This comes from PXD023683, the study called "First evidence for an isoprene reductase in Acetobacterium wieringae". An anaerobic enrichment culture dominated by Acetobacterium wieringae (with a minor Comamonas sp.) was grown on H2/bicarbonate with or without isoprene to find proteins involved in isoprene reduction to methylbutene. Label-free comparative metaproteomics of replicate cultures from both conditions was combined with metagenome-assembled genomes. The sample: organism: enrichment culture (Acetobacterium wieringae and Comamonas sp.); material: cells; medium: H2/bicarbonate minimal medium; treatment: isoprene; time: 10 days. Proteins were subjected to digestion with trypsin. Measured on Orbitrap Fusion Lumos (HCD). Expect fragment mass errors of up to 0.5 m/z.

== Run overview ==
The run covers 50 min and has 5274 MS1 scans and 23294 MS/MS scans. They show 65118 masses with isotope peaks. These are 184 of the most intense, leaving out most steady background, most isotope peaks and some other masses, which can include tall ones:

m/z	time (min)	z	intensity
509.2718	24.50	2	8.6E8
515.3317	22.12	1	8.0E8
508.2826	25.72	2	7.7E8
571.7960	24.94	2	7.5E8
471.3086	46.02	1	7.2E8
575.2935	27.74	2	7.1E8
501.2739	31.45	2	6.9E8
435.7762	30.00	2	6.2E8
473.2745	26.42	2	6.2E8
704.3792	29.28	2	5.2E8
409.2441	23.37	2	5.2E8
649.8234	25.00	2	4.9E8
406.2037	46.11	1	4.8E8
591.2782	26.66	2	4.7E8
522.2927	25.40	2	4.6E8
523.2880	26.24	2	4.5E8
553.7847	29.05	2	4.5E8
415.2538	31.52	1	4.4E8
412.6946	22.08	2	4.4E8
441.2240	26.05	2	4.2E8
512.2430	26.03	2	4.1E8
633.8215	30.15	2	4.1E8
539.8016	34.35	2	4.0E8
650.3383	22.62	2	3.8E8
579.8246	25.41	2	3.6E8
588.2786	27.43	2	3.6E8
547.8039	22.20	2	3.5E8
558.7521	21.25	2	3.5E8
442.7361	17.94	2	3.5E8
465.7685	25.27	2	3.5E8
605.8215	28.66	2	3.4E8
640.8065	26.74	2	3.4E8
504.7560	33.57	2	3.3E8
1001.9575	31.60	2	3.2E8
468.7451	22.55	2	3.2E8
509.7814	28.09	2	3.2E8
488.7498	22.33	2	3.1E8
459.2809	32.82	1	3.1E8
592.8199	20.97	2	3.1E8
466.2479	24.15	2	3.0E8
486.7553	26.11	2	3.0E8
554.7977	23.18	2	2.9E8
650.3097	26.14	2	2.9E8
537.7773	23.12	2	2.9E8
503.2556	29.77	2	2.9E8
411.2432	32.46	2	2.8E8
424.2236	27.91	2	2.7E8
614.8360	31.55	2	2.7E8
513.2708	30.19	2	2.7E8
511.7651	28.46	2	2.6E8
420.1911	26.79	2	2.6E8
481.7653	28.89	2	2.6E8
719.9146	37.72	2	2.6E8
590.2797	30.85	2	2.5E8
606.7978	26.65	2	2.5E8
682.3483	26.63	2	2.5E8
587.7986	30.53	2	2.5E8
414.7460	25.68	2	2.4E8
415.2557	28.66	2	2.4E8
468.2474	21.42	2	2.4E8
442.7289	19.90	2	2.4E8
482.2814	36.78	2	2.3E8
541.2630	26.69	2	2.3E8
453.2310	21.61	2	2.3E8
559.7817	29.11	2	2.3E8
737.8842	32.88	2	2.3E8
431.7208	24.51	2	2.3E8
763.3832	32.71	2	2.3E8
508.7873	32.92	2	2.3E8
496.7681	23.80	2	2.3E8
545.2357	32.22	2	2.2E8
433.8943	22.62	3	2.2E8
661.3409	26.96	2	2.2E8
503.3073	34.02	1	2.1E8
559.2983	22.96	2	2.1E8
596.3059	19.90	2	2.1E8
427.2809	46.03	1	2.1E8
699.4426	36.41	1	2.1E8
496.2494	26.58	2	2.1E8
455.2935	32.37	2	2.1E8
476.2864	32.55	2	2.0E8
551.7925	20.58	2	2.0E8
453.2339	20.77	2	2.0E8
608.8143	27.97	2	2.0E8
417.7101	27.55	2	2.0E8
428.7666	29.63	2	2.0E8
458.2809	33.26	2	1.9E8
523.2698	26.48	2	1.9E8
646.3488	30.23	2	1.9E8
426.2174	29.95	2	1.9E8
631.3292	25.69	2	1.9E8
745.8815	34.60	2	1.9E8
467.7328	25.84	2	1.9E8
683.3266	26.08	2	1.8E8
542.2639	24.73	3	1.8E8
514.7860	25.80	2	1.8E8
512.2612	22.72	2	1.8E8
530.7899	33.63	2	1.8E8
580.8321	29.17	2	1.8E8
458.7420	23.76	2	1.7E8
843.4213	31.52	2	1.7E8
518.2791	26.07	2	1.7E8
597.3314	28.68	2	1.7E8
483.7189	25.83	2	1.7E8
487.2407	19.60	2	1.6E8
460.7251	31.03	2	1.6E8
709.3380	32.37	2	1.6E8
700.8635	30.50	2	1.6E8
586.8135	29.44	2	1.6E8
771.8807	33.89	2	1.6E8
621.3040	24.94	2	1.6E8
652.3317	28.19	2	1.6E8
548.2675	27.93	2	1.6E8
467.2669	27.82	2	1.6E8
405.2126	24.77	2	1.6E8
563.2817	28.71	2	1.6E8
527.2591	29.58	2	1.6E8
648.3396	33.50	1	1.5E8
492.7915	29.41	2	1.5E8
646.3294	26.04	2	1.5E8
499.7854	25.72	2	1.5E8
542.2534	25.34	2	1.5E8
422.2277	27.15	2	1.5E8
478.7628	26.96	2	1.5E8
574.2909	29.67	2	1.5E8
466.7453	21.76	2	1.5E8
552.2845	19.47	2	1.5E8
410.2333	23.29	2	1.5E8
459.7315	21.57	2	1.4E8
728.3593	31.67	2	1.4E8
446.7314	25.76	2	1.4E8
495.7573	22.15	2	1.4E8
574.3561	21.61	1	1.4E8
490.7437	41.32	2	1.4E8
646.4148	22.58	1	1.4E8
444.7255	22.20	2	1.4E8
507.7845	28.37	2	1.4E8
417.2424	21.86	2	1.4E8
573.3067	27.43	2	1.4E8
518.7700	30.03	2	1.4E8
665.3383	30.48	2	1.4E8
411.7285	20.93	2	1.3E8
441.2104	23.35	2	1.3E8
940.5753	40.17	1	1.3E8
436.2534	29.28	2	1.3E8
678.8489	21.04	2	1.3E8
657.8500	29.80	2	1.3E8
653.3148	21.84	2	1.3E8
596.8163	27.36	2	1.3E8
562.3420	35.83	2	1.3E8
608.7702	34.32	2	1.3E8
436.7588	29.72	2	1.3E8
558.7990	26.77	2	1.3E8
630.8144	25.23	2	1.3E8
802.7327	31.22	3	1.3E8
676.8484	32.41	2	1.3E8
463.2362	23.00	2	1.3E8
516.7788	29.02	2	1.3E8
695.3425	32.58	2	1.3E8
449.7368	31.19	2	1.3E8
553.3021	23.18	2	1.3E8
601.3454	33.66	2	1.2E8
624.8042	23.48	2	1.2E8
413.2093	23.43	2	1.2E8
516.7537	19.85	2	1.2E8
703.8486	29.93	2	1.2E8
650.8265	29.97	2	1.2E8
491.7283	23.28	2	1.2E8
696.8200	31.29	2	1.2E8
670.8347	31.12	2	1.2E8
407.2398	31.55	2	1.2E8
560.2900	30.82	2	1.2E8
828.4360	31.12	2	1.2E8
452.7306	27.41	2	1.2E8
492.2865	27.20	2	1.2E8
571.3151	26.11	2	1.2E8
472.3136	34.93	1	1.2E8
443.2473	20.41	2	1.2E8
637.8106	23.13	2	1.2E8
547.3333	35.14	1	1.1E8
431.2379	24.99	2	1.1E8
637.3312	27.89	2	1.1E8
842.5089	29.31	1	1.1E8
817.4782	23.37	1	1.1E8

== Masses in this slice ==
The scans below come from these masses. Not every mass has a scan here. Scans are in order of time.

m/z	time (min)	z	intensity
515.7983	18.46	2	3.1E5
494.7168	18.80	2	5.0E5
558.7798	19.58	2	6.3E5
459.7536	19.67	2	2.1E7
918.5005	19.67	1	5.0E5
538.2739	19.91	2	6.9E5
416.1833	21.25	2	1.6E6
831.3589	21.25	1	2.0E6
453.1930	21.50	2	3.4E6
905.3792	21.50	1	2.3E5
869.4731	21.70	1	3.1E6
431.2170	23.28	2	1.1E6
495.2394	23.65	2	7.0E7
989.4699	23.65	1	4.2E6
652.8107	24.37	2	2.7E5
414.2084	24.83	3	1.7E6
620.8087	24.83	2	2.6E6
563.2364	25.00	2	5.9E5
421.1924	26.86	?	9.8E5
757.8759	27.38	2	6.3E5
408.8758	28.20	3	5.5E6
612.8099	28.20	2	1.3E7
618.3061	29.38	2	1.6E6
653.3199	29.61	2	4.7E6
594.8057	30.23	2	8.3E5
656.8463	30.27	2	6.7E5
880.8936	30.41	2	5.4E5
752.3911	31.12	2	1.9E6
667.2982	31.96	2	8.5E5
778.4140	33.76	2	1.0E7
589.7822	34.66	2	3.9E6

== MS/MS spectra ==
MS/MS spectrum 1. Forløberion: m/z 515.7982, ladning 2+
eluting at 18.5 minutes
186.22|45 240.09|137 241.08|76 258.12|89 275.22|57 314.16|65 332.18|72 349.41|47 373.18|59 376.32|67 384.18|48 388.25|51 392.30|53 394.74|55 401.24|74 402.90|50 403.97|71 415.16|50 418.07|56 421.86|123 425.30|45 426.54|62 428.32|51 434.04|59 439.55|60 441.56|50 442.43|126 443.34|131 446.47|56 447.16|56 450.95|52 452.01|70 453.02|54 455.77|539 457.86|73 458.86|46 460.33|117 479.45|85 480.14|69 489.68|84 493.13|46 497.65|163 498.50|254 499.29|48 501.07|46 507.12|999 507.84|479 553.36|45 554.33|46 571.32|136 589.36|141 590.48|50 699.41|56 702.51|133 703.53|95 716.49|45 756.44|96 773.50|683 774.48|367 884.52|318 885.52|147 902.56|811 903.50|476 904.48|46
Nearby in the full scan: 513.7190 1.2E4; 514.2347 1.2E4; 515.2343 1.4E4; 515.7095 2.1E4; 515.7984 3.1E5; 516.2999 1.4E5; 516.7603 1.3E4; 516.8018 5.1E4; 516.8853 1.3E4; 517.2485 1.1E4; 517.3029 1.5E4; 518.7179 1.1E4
Proposed peptide: KEALEQGKK
How sure: 0.99
Fragment annotation: 240.09 = b2-H2O, 258.12 = b2, 275.22 = y2, 332.18 = y3, 425.30 = b4-NH3, 442.43 = b4, 460.33 = y4, 507.12 = precursor-H2O²⁺, 553.36 = b5-H2O, 554.33 = b5-NH3, 571.32 = b5, 589.36 = y5, 590.48 = y5 13C, 699.41 = b6, 702.51 = y6, 756.44 = b7, 773.50 = y7, 774.48 = y7 13C, 884.52 = b8, 902.56 = y8, 903.50 = y8 13C

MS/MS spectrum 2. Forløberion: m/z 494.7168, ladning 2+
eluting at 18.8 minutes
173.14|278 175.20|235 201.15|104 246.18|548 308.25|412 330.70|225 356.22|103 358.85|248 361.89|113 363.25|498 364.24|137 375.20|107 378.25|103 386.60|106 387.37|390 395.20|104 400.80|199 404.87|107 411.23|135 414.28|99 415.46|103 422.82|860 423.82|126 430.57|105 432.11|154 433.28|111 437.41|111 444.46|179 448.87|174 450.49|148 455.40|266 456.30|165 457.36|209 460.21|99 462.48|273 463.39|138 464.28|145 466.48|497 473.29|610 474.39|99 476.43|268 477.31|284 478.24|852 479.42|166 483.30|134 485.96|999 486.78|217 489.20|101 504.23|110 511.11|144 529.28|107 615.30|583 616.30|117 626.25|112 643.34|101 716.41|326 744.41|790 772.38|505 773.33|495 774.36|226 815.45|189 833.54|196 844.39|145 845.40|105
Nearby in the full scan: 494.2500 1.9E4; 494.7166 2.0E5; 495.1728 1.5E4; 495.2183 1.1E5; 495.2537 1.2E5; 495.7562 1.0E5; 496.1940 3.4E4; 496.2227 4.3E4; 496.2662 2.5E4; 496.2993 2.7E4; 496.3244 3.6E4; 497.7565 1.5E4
Proposed peptide: GSAGTHN(deam)GMR
How sure: 0.98
Fragment annotation: 175.20 = y1, 308.25 = y5²⁺, 356.22 = b5-H2O, 358.85 = y6²⁺, 363.25 = y3, 364.24 = y3 13C, 387.37 = y7²⁺, 422.82 = y8²⁺, 460.21 = y4-H2O, 466.48 = y9²⁺, 478.24 = y4, 479.42 = y4 13C, 485.96 = precursor-H2O²⁺, 615.30 = y5, 616.30 = y5 13C, 626.25 = b7, 716.41 = y6, 773.33 = y7, 774.36 = y7 13C, 844.39 = y8

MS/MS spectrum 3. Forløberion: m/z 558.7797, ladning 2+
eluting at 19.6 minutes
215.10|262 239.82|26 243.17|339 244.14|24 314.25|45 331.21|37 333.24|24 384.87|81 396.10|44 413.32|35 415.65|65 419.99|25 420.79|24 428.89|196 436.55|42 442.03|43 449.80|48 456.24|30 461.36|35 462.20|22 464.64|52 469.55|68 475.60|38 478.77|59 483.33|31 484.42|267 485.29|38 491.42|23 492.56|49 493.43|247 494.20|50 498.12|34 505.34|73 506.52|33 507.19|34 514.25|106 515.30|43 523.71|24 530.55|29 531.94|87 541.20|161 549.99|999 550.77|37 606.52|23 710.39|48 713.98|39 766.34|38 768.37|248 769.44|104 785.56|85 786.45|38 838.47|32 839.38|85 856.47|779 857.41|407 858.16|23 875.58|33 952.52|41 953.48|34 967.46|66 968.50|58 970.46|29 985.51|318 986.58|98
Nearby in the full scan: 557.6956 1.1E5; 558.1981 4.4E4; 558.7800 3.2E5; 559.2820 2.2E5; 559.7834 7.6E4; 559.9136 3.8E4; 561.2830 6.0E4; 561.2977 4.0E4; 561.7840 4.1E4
Proposed peptide: no reliable match

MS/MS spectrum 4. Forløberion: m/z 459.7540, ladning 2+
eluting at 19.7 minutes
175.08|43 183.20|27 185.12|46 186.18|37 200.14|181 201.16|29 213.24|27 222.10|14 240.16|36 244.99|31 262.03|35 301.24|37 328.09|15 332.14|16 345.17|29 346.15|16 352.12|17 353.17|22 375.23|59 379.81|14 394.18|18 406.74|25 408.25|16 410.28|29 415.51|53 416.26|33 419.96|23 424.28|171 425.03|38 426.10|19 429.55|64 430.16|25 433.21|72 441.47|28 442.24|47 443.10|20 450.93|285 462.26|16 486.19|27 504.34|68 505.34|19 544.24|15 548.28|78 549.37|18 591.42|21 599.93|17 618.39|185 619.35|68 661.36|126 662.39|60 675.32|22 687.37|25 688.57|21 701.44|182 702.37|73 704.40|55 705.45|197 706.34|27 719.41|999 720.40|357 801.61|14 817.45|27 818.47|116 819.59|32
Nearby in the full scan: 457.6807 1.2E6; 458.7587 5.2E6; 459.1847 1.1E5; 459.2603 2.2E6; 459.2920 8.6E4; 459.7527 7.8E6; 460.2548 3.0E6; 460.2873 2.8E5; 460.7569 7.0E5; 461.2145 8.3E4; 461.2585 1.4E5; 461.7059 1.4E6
Proposed peptide: AKTNEISR
How sure: 0.99
Fragment annotation: 175.08 = y1, 183.20 = b2-NH3, 200.14 = b2, 301.24 = b3, 375.23 = y3, 424.28 = y7²⁺, 450.93 = precursor-H2O²⁺, 504.34 = y4, 505.34 = y4 13C, 618.39 = y5, 619.35 = y5 13C, 701.44 = y6-H2O, 719.41 = y6, 720.40 = y6 13C

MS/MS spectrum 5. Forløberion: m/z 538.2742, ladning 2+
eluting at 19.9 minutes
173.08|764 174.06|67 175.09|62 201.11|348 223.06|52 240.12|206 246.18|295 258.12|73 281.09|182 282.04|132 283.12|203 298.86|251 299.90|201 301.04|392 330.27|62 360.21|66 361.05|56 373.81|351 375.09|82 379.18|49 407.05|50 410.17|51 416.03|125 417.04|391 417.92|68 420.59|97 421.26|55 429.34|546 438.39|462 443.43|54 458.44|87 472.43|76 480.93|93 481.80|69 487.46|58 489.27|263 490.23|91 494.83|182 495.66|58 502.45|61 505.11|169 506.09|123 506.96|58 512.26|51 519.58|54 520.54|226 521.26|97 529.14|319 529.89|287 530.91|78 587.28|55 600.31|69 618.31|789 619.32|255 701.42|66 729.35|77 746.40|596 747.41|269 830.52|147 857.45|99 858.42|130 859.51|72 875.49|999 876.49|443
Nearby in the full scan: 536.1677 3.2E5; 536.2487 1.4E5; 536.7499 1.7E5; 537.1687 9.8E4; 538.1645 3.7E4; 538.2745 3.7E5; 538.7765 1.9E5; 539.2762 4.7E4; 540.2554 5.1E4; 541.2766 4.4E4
Proposed peptide: SLEKENEAR
How sure: 0.99
Fragment annotation: 173.08 = a2, 175.09 = y1, 201.11 = b2, 246.18 = y2, 330.27 = b3, 373.81 = y6²⁺, 375.09 = y3, 438.39 = y7²⁺, 489.27 = y4, 490.23 = y4 13C, 494.83 = y8²⁺, 529.14 = precursor-H2O²⁺, 587.28 = b5, 600.31 = y5-H2O, 618.31 = y5, 619.32 = y5 13C, 701.42 = b6, 729.35 = y6-NH3, 746.40 = y6, 747.41 = y6 13C, 830.52 = b7, 857.45 = y7-H2O, 858.42 = y7-NH3, 859.51 = y7-NH3 13C, 875.49 = y7, 876.49 = y7 13C

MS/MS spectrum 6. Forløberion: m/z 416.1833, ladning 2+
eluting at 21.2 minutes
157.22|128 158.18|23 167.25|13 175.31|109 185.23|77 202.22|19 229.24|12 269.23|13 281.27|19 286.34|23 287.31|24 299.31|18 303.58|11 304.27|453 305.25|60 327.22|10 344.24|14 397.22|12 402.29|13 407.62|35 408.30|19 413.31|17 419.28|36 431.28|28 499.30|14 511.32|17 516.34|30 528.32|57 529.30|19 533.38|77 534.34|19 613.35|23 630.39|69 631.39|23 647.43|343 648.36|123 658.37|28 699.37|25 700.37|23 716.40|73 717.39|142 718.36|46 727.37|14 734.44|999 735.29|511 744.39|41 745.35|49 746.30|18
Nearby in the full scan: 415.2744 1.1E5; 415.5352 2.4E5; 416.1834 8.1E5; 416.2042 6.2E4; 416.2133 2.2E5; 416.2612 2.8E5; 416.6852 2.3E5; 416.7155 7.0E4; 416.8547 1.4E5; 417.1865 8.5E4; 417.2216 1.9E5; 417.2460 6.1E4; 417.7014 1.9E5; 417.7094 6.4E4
Proposed peptide: PSNNDER
How sure: 0.99
Fragment annotation: 157.22 = a2 or y1-H2O, 175.31 = y1, 185.23 = b2, 286.34 = y2-H2O, 287.31 = y2-NH3, 304.27 = y2, 413.31 = b4, 419.28 = y3, 516.34 = y4-NH3, 528.32 = b5, 529.30 = b5 13C, 533.38 = y4, 534.34 = y4 13C, 630.39 = y5-NH3, 631.39 = y5-NH3 13C, 647.43 = y5, 648.36 = y5 13C, 716.40 = y6-H2O, 717.39 = y6-NH3, 718.36 = y6-NH3 13C, 734.44 = y6, 735.29 = y6 13C

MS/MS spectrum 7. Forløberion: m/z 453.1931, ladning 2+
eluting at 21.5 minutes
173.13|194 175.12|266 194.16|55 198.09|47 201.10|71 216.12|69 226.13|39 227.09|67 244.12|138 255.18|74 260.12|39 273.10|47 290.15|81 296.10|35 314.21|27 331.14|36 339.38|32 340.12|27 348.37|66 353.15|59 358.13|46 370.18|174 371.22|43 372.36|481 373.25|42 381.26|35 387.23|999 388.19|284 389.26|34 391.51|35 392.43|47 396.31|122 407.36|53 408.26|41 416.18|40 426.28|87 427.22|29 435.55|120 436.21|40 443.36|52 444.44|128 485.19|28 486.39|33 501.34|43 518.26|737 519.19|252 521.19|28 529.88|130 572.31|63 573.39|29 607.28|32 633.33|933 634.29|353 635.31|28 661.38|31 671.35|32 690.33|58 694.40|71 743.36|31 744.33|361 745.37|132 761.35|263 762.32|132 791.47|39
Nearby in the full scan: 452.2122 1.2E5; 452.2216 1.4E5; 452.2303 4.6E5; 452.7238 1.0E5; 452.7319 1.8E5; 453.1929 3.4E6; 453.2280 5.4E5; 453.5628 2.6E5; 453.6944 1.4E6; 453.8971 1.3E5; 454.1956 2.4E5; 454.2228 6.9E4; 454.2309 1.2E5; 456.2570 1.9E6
Proposed peptide: GSQDMPDR
How sure: 0.99
Fragment annotation: 175.12 = y1, 255.18 = b3-H2O, 290.15 = y2, 370.18 = b4-H2O or y3-NH3, 372.36 = y6-H2O²⁺, 387.23 = y3, 388.19 = b4, 389.26 = b4 13C, 444.44 = precursor-H2O²⁺, 518.26 = y4, 633.33 = y5, 634.29 = y5 13C, 743.36 = y6-H2O, 744.33 = y6-NH3, 745.37 = y6-NH3 13C, 761.35 = y6, 762.32 = y6 13C

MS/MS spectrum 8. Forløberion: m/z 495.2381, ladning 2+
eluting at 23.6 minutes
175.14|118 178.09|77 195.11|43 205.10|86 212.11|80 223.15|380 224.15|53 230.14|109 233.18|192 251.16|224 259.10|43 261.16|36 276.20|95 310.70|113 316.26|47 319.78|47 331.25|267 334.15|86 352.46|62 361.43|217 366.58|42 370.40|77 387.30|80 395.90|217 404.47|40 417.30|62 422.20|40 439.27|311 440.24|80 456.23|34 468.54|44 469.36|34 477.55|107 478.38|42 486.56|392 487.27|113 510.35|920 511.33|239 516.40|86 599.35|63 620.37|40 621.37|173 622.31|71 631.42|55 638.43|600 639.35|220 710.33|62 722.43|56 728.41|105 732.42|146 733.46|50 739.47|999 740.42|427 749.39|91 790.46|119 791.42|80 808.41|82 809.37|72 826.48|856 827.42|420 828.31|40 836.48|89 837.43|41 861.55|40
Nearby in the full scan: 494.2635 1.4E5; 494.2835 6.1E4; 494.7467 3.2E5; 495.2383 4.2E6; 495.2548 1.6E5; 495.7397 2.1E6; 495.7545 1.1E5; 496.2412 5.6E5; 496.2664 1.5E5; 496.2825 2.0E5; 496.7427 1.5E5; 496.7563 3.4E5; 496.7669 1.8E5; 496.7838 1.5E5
Proposed peptide: YSTQAYTR
How sure: 0.99
Fragment annotation: 175.14 = y1, 223.15 = a2, 233.18 = b2-H2O, 251.16 = b2, 276.20 = y2, 319.78 = y5²⁺, 334.15 = b3-H2O, 361.43 = y6-H2O²⁺, 370.40 = y6²⁺, 422.20 = y3-NH3, 439.27 = y3, 440.24 = y3 13C, 486.56 = precursor-H2O²⁺, 510.35 = y4, 511.33 = y4 13C, 620.37 = y5-H2O, 621.37 = y5-NH3, 622.31 = y5-NH3 13C, 638.43 = y5, 639.35 = y5 13C, 722.43 = y6-NH3, 739.47 = y6, 740.42 = y6 13C, 808.41 = y7-H2O, 826.48 = y7, 827.42 = y7 13C

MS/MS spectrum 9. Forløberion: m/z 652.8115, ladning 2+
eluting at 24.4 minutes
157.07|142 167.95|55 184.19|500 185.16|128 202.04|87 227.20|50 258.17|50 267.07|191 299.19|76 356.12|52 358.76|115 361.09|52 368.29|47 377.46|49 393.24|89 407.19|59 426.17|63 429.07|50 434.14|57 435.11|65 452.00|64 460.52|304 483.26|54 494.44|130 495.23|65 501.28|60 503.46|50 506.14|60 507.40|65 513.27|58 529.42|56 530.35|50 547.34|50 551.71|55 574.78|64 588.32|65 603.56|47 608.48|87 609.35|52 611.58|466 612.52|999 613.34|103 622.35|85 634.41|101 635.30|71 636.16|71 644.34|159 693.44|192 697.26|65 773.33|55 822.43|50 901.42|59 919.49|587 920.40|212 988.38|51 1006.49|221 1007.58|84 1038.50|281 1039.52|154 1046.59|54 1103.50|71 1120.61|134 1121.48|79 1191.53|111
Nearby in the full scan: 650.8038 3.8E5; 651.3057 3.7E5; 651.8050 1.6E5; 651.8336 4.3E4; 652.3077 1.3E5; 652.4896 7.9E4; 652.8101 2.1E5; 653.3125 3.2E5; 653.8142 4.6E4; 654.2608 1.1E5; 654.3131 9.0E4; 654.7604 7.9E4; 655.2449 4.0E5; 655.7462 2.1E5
Proposed peptide: LANSPEAQSMEK
How sure: 0.99
Fragment annotation: 157.07 = a2, 185.16 = b2, 258.17 = y2-H2O, 299.19 = b3, 368.29 = b4-H2O, 407.19 = y3, 460.52 = y8²⁺, 483.26 = b5, 494.44 = y4, 612.52 = b6, 613.34 = b6 13C, 622.35 = y5, 693.44 = y6, 822.43 = y7, 901.42 = y8-H2O, 919.49 = y8, 920.40 = y8 13C, 1006.49 = y9, 1007.58 = y9 13C, 1103.50 = y10-NH3, 1120.61 = y10, 1121.48 = y10 13C, 1191.53 = y11

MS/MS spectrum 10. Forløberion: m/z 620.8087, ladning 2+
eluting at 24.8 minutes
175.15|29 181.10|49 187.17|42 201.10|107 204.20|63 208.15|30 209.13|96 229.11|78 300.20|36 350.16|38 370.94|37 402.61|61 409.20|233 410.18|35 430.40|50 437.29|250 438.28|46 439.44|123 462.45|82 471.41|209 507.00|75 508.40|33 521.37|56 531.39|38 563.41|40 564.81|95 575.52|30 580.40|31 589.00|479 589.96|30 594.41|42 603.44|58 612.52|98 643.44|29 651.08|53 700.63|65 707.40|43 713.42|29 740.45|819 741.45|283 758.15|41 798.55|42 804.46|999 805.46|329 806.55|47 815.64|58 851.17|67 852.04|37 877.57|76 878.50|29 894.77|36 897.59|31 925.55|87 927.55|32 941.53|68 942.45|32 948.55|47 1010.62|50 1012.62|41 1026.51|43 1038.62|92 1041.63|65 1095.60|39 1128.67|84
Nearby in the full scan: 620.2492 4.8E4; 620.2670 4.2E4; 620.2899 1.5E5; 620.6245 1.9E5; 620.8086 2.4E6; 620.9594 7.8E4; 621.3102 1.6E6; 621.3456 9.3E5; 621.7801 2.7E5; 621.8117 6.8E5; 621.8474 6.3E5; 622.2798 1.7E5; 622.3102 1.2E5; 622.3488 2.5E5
Proposed peptide: DIAHPINM(ox)GTR
How sure: 0.99
Fragment annotation: 175.15 = y1, 201.10 = a2, 229.11 = b2, 300.20 = b3, 409.20 = a4, 437.29 = b4, 438.28 = b4 13C, 462.45 = y8-H2O²⁺ or y4-H2O, 471.41 = y8²⁺, 594.41 = y5, 707.40 = y6, 804.46 = y7, 805.46 = y7 13C, 941.53 = y8, 942.45 = y8 13C, 948.55 = b9-NH3, 1012.62 = y9, 1038.62 = a10

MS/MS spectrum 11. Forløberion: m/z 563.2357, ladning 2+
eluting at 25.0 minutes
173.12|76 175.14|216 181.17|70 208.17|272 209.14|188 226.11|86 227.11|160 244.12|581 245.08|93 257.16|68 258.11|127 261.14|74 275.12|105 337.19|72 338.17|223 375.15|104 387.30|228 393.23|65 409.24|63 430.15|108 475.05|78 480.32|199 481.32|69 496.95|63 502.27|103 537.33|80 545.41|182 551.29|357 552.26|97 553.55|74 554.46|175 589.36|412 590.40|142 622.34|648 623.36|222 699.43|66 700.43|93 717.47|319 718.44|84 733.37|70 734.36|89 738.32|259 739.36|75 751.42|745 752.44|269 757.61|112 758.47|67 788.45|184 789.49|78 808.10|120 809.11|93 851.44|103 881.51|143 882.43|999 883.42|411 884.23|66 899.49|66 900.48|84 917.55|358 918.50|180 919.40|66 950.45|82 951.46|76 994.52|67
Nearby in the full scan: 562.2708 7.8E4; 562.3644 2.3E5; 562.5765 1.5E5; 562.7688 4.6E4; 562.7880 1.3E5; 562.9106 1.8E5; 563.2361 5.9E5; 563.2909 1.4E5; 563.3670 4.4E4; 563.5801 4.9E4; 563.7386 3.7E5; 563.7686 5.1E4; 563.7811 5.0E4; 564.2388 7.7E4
Proposed peptide: DQMEAASSMR
How sure: 0.99
Fragment annotation: 175.14 = y1, 226.11 = b2-H2O, 227.11 = b2-NH3, 244.12 = b2, 375.15 = b3, 393.23 = y3, 480.32 = y4, 481.32 = y4 13C, 551.29 = y5, 552.26 = y5 13C, 554.46 = precursor-H2O²⁺, 622.34 = y6, 623.36 = y6 13C, 734.36 = y7-NH3, 751.42 = y7, 752.44 = y7 13C, 882.43 = y8, 883.42 = y8 13C

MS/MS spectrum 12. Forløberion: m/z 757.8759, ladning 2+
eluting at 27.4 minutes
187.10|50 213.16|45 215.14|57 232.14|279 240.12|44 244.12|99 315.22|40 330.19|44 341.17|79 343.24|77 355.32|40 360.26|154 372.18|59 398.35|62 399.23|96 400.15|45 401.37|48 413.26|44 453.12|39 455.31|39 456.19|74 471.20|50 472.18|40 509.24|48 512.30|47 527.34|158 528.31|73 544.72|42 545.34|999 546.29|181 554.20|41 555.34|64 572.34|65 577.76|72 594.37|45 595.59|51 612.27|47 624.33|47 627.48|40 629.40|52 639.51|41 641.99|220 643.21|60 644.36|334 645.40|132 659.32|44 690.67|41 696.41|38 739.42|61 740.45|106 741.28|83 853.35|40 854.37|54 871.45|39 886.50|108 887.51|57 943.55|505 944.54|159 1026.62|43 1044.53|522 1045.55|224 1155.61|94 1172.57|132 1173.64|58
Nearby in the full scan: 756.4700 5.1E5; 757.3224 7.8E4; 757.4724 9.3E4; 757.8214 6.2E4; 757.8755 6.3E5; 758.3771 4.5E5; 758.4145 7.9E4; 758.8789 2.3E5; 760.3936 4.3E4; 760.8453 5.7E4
Proposed peptide: VDQQTGEIVPTDGR
How sure: 0.99
Fragment annotation: 187.10 = a2, 232.14 = y2, 315.22 = a3, 330.19 = y3-NH3, 343.24 = b3, 471.20 = b4, 527.34 = y5-H2O, 545.34 = y5, 546.29 = y5 13C, 554.20 = b5-H2O, 555.34 = b5-NH3, 572.34 = b5, 612.27 = b6-NH3, 629.40 = b6, 641.99 = y12-H2O²⁺, 644.36 = y6, 645.40 = y6 13C, 739.42 = y7-H2O, 740.45 = y7-NH3 or b7-H2O, 853.35 = b8-H2O, 854.37 = b8-NH3, 871.45 = b8, 886.50 = y8, 887.51 = y8 13C, 943.55 = y9, 944.54 = y9 13C, 1026.62 = y10-H2O, 1044.53 = y10, 1045.55 = y10 13C, 1155.61 = y11-NH3, 1172.57 = y11, 1173.64 = y11 13C

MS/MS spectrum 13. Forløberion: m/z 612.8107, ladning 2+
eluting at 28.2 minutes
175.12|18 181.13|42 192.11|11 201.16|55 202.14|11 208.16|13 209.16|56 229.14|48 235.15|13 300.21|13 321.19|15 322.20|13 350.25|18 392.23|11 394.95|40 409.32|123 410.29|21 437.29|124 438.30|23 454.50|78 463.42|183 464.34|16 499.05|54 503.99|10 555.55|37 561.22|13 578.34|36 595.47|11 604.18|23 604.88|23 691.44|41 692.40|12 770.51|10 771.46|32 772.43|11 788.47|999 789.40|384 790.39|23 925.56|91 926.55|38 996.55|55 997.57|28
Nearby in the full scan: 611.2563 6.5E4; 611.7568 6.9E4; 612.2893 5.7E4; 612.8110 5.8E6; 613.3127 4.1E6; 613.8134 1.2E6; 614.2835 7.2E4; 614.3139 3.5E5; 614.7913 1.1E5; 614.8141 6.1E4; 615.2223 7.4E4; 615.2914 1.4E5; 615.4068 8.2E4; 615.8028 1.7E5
Relative to scan 10, the neutral mass is about 16.00 Da lighter. Recurring here: scan 10's b2 and b4. Moved by the same mass, divided by the ion's charge: scan 10's y5 to 578.34, y6 to 691.44, y7 to 788.47, y8 to 925.56, y8²⁺ to 463.42.
Proposed peptide: DIAHPINMGTR
How sure: 0.99
Fragment annotation: 201.16 = a2, 229.14 = b2, 394.95 = y7²⁺, 409.32 = a4, 437.29 = b4, 438.30 = b4 13C, 463.42 = y8²⁺, 499.05 = y9²⁺, 555.55 = y10²⁺, 578.34 = y5, 691.44 = y6, 692.40 = y6 13C, 771.46 = y7-NH3, 772.43 = y7-NH3 13C, 788.47 = y7, 789.40 = y7 13C, 925.56 = y8, 926.55 = y8 13C, 996.55 = y9, 997.57 = y9 13C

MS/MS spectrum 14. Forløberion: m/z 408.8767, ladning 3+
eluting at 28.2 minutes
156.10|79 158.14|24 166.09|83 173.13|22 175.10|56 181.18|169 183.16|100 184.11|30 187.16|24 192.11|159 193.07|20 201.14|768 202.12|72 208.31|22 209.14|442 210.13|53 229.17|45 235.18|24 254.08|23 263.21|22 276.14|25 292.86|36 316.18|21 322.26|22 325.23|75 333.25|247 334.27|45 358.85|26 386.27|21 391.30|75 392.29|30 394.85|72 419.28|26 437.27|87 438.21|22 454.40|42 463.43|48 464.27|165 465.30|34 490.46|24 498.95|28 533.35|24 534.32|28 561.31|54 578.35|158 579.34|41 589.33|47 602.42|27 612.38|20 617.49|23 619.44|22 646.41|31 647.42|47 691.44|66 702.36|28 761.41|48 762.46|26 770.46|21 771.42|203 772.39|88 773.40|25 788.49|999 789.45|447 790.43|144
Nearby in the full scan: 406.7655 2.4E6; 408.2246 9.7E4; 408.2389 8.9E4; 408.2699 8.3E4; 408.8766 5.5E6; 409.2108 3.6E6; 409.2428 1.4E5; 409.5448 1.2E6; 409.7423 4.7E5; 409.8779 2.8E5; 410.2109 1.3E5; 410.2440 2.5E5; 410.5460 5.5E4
Same neutral mass as scan 13, at another charge and at about the same time. Shared peaks include that scan's b2, b4, y5, y6, y7 and y7²⁺.
Proposed peptide: DIAHPINMGTR
How sure: 0.99
Fragment annotation: 175.10 = y1, 201.14 = a2, 229.17 = b2, 276.14 = y2, 333.25 = y3, 394.85 = y7²⁺, 419.28 = b4-H2O, 437.27 = b4, 438.21 = b4 13C, 464.27 = y4, 465.30 = y4 13C, 534.32 = b5, 578.35 = y5, 579.34 = y5 13C, 647.42 = b6, 691.44 = y6, 761.41 = b7, 762.46 = b7 13C, 771.42 = y7-NH3, 772.39 = y7-NH3 13C, 788.49 = y7, 789.45 = y7 13C

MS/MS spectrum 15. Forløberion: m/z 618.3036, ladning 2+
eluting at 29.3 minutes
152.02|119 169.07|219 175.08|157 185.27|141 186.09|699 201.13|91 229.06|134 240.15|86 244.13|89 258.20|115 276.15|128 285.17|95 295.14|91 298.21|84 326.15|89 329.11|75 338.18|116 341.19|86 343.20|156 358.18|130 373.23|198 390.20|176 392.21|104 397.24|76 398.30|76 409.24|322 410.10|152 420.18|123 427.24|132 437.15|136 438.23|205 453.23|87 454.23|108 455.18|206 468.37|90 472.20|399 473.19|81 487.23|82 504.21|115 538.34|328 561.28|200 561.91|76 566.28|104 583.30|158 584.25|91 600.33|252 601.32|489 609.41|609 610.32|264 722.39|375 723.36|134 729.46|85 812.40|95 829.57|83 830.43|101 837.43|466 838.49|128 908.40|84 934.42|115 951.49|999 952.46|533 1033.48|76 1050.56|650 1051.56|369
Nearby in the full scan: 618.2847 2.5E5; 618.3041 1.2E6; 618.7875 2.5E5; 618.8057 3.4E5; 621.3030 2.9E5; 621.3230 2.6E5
Proposed peptide: GQVNDLAEAYR
How sure: 0.99
Fragment annotation: 169.07 = b2-NH3, 175.08 = y1, 186.09 = b2, 285.17 = b3, 338.18 = y2, 392.21 = y3-NH3, 409.24 = y3, 538.34 = y4, 722.39 = y6, 723.36 = y6 13C, 837.43 = y7, 838.49 = y7 13C, 934.42 = y8-NH3, 951.49 = y8, 952.46 = y8 13C, 1050.56 = y9, 1051.56 = y9 13C

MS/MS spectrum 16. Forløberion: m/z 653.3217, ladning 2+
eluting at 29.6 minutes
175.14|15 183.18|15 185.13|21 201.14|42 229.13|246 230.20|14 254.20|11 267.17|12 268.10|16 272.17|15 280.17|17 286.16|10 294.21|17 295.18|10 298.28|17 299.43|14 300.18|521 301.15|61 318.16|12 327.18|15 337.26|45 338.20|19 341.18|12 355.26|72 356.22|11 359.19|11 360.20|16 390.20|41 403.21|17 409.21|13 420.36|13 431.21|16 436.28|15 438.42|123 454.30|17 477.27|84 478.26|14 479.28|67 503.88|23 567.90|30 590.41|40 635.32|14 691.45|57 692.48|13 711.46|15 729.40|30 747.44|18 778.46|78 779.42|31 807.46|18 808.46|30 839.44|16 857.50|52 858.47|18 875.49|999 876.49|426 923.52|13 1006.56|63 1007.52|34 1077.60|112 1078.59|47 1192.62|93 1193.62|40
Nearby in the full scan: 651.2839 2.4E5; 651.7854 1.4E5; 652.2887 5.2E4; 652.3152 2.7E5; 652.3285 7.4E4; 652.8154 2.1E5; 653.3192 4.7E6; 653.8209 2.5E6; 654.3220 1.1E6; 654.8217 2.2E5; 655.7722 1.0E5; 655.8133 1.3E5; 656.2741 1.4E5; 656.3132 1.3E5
Proposed peptide: IDAMPSTLSGGEK
How sure: 0.99
Fragment annotation: 201.14 = a2, 229.13 = b2, 300.18 = b3, 337.26 = y7-H2O²⁺, 390.20 = y4, 438.42 = y9²⁺, 477.27 = y5, 478.26 = y5 13C, 503.88 = y10²⁺, 590.41 = y6, 691.45 = y7, 692.48 = y7 13C, 778.46 = y8, 779.42 = y8 13C, 857.50 = y9-H2O, 875.49 = y9, 876.49 = y9 13C, 1006.56 = y10, 1007.52 = y10 13C, 1077.60 = y11, 1078.59 = y11 13C, 1192.62 = y12, 1193.62 = y12 13C

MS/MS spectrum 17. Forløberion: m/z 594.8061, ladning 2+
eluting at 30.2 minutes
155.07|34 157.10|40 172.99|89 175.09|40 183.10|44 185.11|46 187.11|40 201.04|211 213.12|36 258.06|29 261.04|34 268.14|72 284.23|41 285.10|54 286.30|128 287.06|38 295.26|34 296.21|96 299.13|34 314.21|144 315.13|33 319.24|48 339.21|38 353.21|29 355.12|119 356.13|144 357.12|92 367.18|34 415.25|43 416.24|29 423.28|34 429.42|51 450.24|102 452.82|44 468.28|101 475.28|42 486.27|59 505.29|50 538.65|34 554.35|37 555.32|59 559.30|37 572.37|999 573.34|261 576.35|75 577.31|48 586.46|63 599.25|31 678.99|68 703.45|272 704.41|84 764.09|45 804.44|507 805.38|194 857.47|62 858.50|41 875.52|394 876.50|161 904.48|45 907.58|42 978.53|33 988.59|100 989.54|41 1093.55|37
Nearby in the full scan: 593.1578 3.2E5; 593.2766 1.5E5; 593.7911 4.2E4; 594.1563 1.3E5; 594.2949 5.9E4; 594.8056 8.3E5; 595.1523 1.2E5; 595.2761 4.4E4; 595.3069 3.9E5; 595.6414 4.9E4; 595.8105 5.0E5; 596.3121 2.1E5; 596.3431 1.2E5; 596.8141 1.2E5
Proposed peptide: EALATMPGVSGR
How sure: 0.99
Fragment annotation: 157.10 = y1-H2O, 175.09 = y1, 183.10 = b2-H2O, 201.04 = b2, 286.30 = a3, 296.21 = b3-H2O, 314.21 = b3, 319.24 = y3, 367.18 = b4-H2O, 468.28 = b5-H2O, 475.28 = y5, 486.27 = b5, 554.35 = y6-H2O, 555.32 = y6-NH3, 572.37 = y6, 573.34 = y6 13C, 599.25 = b6-H2O, 703.45 = y7, 704.41 = y7 13C, 804.44 = y8, 805.38 = y8 13C, 857.47 = y9-H2O, 875.52 = y9, 876.50 = y9 13C, 988.59 = y10, 989.54 = y10 13C

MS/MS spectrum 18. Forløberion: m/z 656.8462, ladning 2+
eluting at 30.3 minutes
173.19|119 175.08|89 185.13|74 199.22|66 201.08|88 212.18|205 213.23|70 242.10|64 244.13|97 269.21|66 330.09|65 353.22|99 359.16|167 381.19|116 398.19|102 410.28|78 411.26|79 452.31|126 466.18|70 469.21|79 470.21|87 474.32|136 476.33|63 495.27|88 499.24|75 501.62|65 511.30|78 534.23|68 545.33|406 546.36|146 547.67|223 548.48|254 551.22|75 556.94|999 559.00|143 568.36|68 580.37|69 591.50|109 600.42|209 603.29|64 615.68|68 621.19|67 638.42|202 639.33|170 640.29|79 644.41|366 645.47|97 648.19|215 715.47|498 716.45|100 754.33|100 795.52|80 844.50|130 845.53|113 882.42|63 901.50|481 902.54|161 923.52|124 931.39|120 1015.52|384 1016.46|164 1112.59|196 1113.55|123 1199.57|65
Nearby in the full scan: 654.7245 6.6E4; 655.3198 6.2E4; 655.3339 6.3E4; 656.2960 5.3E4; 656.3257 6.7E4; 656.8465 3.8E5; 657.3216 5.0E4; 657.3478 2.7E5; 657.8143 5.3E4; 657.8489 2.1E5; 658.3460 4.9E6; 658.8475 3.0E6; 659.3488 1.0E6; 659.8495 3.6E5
Proposed peptide: LSPNGEAVADIAR
How sure: 0.99
Fragment annotation: 173.19 = a2, 175.08 = y1, 201.08 = b2, 359.16 = y3, 452.31 = b5-NH3, 469.21 = b5, 474.32 = y4, 499.24 = y10-H2O²⁺, 545.33 = y5, 546.36 = y5 13C, 556.94 = y11²⁺, 580.37 = b6-H2O, 591.50 = y12-H2O²⁺, 600.42 = y12²⁺, 644.41 = y6, 645.47 = y6 13C, 648.19 = precursor-H2O²⁺, 715.47 = y7, 716.45 = y7 13C, 844.50 = y8, 901.50 = y9, 902.54 = y9 13C, 1015.52 = y10, 1016.46 = y10 13C, 1112.59 = y11, 1113.55 = y11 13C, 1199.57 = y12

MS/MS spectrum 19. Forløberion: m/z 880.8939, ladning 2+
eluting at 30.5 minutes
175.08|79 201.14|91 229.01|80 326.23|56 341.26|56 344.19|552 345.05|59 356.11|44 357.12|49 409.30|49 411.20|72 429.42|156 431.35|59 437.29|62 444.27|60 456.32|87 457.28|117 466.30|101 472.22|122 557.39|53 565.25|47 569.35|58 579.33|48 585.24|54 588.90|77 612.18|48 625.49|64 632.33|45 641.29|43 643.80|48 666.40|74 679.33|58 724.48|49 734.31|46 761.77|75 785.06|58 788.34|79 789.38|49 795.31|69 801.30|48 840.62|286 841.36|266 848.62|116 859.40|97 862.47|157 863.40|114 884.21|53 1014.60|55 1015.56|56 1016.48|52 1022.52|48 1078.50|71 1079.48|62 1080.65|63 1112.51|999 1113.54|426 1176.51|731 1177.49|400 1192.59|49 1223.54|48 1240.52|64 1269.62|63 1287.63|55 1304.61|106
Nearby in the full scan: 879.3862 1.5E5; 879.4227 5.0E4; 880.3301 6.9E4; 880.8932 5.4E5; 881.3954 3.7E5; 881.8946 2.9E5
Proposed peptide: LDDLQPGYAYSTM(ox)DR
How sure: 0.99
Fragment annotation: 175.08 = y1, 201.14 = a2, 229.01 = b2, 326.23 = b3-H2O, 344.19 = b3, 437.29 = y3, 457.28 = b4, 557.39 = a5, 585.24 = b5, 588.90 = y10²⁺, 788.34 = y6, 789.38 = y6 13C, 841.36 = y7-H2O, 859.40 = y7, 1022.52 = y8, 1176.51 = y10, 1177.49 = y10 13C, 1223.54 = b11, 1287.63 = y11-NH3, 1304.61 = y11

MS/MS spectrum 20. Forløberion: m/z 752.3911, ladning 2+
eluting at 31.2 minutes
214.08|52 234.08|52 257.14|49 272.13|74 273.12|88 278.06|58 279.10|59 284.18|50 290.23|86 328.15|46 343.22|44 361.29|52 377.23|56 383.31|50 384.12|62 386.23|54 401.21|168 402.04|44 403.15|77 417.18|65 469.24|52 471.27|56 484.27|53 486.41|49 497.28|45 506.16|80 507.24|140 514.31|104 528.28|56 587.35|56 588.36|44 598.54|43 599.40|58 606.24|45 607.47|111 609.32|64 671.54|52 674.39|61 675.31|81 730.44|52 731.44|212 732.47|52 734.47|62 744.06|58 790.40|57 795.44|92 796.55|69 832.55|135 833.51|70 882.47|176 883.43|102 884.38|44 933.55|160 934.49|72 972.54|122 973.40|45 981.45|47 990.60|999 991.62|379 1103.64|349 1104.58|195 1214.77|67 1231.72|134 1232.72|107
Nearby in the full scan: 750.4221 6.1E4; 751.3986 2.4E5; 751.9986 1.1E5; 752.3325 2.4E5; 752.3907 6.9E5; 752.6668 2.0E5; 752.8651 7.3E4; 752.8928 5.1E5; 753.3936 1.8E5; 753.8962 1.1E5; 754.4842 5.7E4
Proposed peptide: SGQQLGTTGSGLRLE
How sure: 0.99
Fragment annotation: 273.12 = b3, 383.31 = b4-H2O, 384.12 = b4-NH3, 401.21 = b4, 402.04 = b4 13C, 497.28 = b5-NH3, 514.31 = b5, 587.35 = y5, 607.47 = y12-H2O²⁺, 674.39 = y6, 731.44 = y7, 732.47 = y7 13C, 832.55 = y8, 833.51 = y8 13C, 933.55 = y9, 934.49 = y9 13C, 972.54 = y10-H2O, 973.40 = y10-H2O 13C, 990.60 = y10, 991.62 = y10 13C, 1103.64 = y11, 1104.58 = y11 13C, 1214.77 = y12-NH3, 1231.72 = y12, 1232.72 = y12 13C

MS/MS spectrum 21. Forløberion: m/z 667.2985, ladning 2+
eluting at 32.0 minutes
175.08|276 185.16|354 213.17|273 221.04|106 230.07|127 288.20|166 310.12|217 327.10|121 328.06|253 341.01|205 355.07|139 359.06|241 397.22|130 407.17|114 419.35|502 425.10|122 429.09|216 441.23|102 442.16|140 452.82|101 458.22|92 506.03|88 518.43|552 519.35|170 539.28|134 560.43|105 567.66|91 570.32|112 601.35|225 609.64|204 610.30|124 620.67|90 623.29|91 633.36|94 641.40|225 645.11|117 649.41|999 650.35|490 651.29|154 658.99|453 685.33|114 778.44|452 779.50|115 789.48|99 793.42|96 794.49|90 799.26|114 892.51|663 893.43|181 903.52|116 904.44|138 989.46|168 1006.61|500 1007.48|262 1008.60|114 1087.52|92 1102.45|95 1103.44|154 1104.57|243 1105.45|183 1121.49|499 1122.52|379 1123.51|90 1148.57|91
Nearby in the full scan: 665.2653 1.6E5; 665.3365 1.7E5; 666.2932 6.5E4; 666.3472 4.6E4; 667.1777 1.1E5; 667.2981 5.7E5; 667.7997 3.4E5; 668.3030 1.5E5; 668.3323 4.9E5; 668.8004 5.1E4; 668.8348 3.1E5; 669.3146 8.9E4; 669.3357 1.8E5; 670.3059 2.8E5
Proposed peptide: DPDNNEMVMIR
How sure: 0.99
Fragment annotation: 175.08 = y1, 185.16 = a2, 213.17 = b2, 288.20 = y2, 310.12 = b3-H2O, 328.06 = b3, 419.35 = y3, 425.10 = b4-NH3, 442.16 = b4, 518.43 = y4, 519.35 = y4 13C, 539.28 = b5-NH3, 649.41 = y5, 650.35 = y5 13C, 685.33 = b6, 778.44 = y6, 779.50 = y6 13C, 799.26 = b7-NH3, 892.51 = y7, 893.43 = y7 13C, 1006.61 = y8, 1007.48 = y8 13C, 1104.57 = y9-NH3, 1105.45 = y9-NH3 13C, 1121.49 = y9, 1122.52 = y9 13C

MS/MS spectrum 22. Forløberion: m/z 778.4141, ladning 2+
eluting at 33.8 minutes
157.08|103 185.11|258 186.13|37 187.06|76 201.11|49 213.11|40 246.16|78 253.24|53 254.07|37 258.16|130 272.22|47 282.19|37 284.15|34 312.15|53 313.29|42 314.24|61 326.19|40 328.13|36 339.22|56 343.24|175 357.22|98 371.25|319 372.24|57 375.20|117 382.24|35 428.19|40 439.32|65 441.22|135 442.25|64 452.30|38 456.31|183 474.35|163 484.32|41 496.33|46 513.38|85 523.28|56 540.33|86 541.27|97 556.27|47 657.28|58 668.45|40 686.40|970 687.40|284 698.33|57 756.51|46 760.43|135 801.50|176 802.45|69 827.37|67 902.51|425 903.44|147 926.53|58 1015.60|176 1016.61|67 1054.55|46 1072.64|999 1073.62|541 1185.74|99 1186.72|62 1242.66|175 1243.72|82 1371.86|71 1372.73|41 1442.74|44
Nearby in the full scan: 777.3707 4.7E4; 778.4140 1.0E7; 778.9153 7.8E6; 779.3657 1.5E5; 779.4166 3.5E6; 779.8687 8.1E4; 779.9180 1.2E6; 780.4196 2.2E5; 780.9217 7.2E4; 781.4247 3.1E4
Proposed peptide: IAEGIGLTDPDVEVK
How sure: 0.99
Fragment annotation: 157.08 = a2, 185.11 = b2, 246.16 = y2, 314.24 = b3, 343.24 = a4, 357.22 = y3-H2O, 371.25 = b4, 372.24 = b4 13C, 375.20 = y3, 456.31 = a5 or y4-H2O, 474.35 = y4, 484.32 = b5, 513.38 = a6, 523.28 = b6-H2O, 541.27 = b6, 668.45 = y6-H2O, 686.40 = y6, 687.40 = y6 13C, 801.50 = y7, 802.45 = y7 13C, 902.51 = y8, 903.44 = y8 13C, 1015.60 = y9, 1016.61 = y9 13C, 1072.64 = y10, 1073.62 = y10 13C, 1185.74 = y11, 1186.72 = y11 13C, 1242.66 = y12, 1243.72 = y12 13C, 1371.86 = y13, 1372.73 = y13 13C, 1442.74 = y14

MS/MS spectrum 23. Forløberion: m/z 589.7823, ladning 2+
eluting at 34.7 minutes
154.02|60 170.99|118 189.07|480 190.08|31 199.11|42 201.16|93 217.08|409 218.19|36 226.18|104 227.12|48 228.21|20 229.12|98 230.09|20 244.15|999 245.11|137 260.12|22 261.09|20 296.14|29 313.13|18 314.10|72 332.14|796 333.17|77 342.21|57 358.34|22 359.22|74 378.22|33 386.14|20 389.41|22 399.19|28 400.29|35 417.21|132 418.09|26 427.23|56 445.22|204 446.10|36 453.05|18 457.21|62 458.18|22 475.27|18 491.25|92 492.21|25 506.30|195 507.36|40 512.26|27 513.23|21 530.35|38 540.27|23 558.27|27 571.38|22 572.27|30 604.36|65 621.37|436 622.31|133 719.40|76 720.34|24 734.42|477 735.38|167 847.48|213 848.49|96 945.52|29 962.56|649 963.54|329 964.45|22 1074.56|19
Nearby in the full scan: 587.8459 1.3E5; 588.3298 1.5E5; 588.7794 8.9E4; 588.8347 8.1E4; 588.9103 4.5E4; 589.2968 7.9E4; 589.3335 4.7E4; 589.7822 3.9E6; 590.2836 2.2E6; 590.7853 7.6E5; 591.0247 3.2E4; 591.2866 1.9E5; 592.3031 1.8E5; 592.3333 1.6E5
Proposed peptide: SEDLIDFDPK
How sure: 0.99
Fragment annotation: 189.07 = a2, 199.11 = b2-H2O, 217.08 = b2, 226.18 = y2-H2O, 244.15 = y2, 314.10 = b3-H2O, 332.14 = b3, 342.21 = y3-NH3, 359.22 = y3, 417.21 = a4, 427.23 = b4-H2O, 445.22 = b4, 446.10 = b4 13C, 506.30 = y4, 507.36 = y4 13C, 530.35 = a5, 540.27 = b5-H2O, 558.27 = b5, 604.36 = y5-NH3, 621.37 = y5, 622.31 = y5 13C, 734.42 = y6, 735.38 = y6 13C, 847.48 = y7, 848.49 = y7 13C, 945.52 = y8-NH3, 962.56 = y8, 963.54 = y8 13C, 1074.56 = y9-NH3

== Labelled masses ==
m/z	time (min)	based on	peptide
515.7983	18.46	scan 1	KEALEQGKK
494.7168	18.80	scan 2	GSAGTHN(deam)GMR
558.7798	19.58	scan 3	not assigned
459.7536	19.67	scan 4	AKTNEISR
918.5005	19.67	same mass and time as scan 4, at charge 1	AKTNEISR
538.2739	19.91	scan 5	SLEKENEAR
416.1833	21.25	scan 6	PSNNDER
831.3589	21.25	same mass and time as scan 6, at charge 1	PSNNDER
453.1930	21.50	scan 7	GSQDMPDR
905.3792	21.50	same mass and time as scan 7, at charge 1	GSQDMPDR
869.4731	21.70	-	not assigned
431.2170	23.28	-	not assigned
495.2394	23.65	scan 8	YSTQAYTR
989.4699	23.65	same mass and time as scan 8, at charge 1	YSTQAYTR
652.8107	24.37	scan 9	LANSPEAQSMEK
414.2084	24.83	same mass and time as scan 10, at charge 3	DIAHPINM(ox)GTR
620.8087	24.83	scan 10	DIAHPINM(ox)GTR
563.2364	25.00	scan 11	DQMEAASSMR
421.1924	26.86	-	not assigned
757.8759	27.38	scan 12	VDQQTGEIVPTDGR
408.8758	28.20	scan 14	DIAHPINMGTR
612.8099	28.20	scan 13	DIAHPINMGTR
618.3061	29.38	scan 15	GQVNDLAEAYR
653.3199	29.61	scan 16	IDAMPSTLSGGEK
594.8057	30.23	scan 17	EALATMPGVSGR
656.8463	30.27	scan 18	LSPNGEAVADIAR
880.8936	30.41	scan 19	LDDLQPGYAYSTM(ox)DR
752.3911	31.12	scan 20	SGQQLGTTGSGLRLE
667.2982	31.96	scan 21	DPDNNEMVMIR
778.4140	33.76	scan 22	IAEGIGLTDPDVEVK
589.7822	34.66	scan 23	SEDLIDFDPK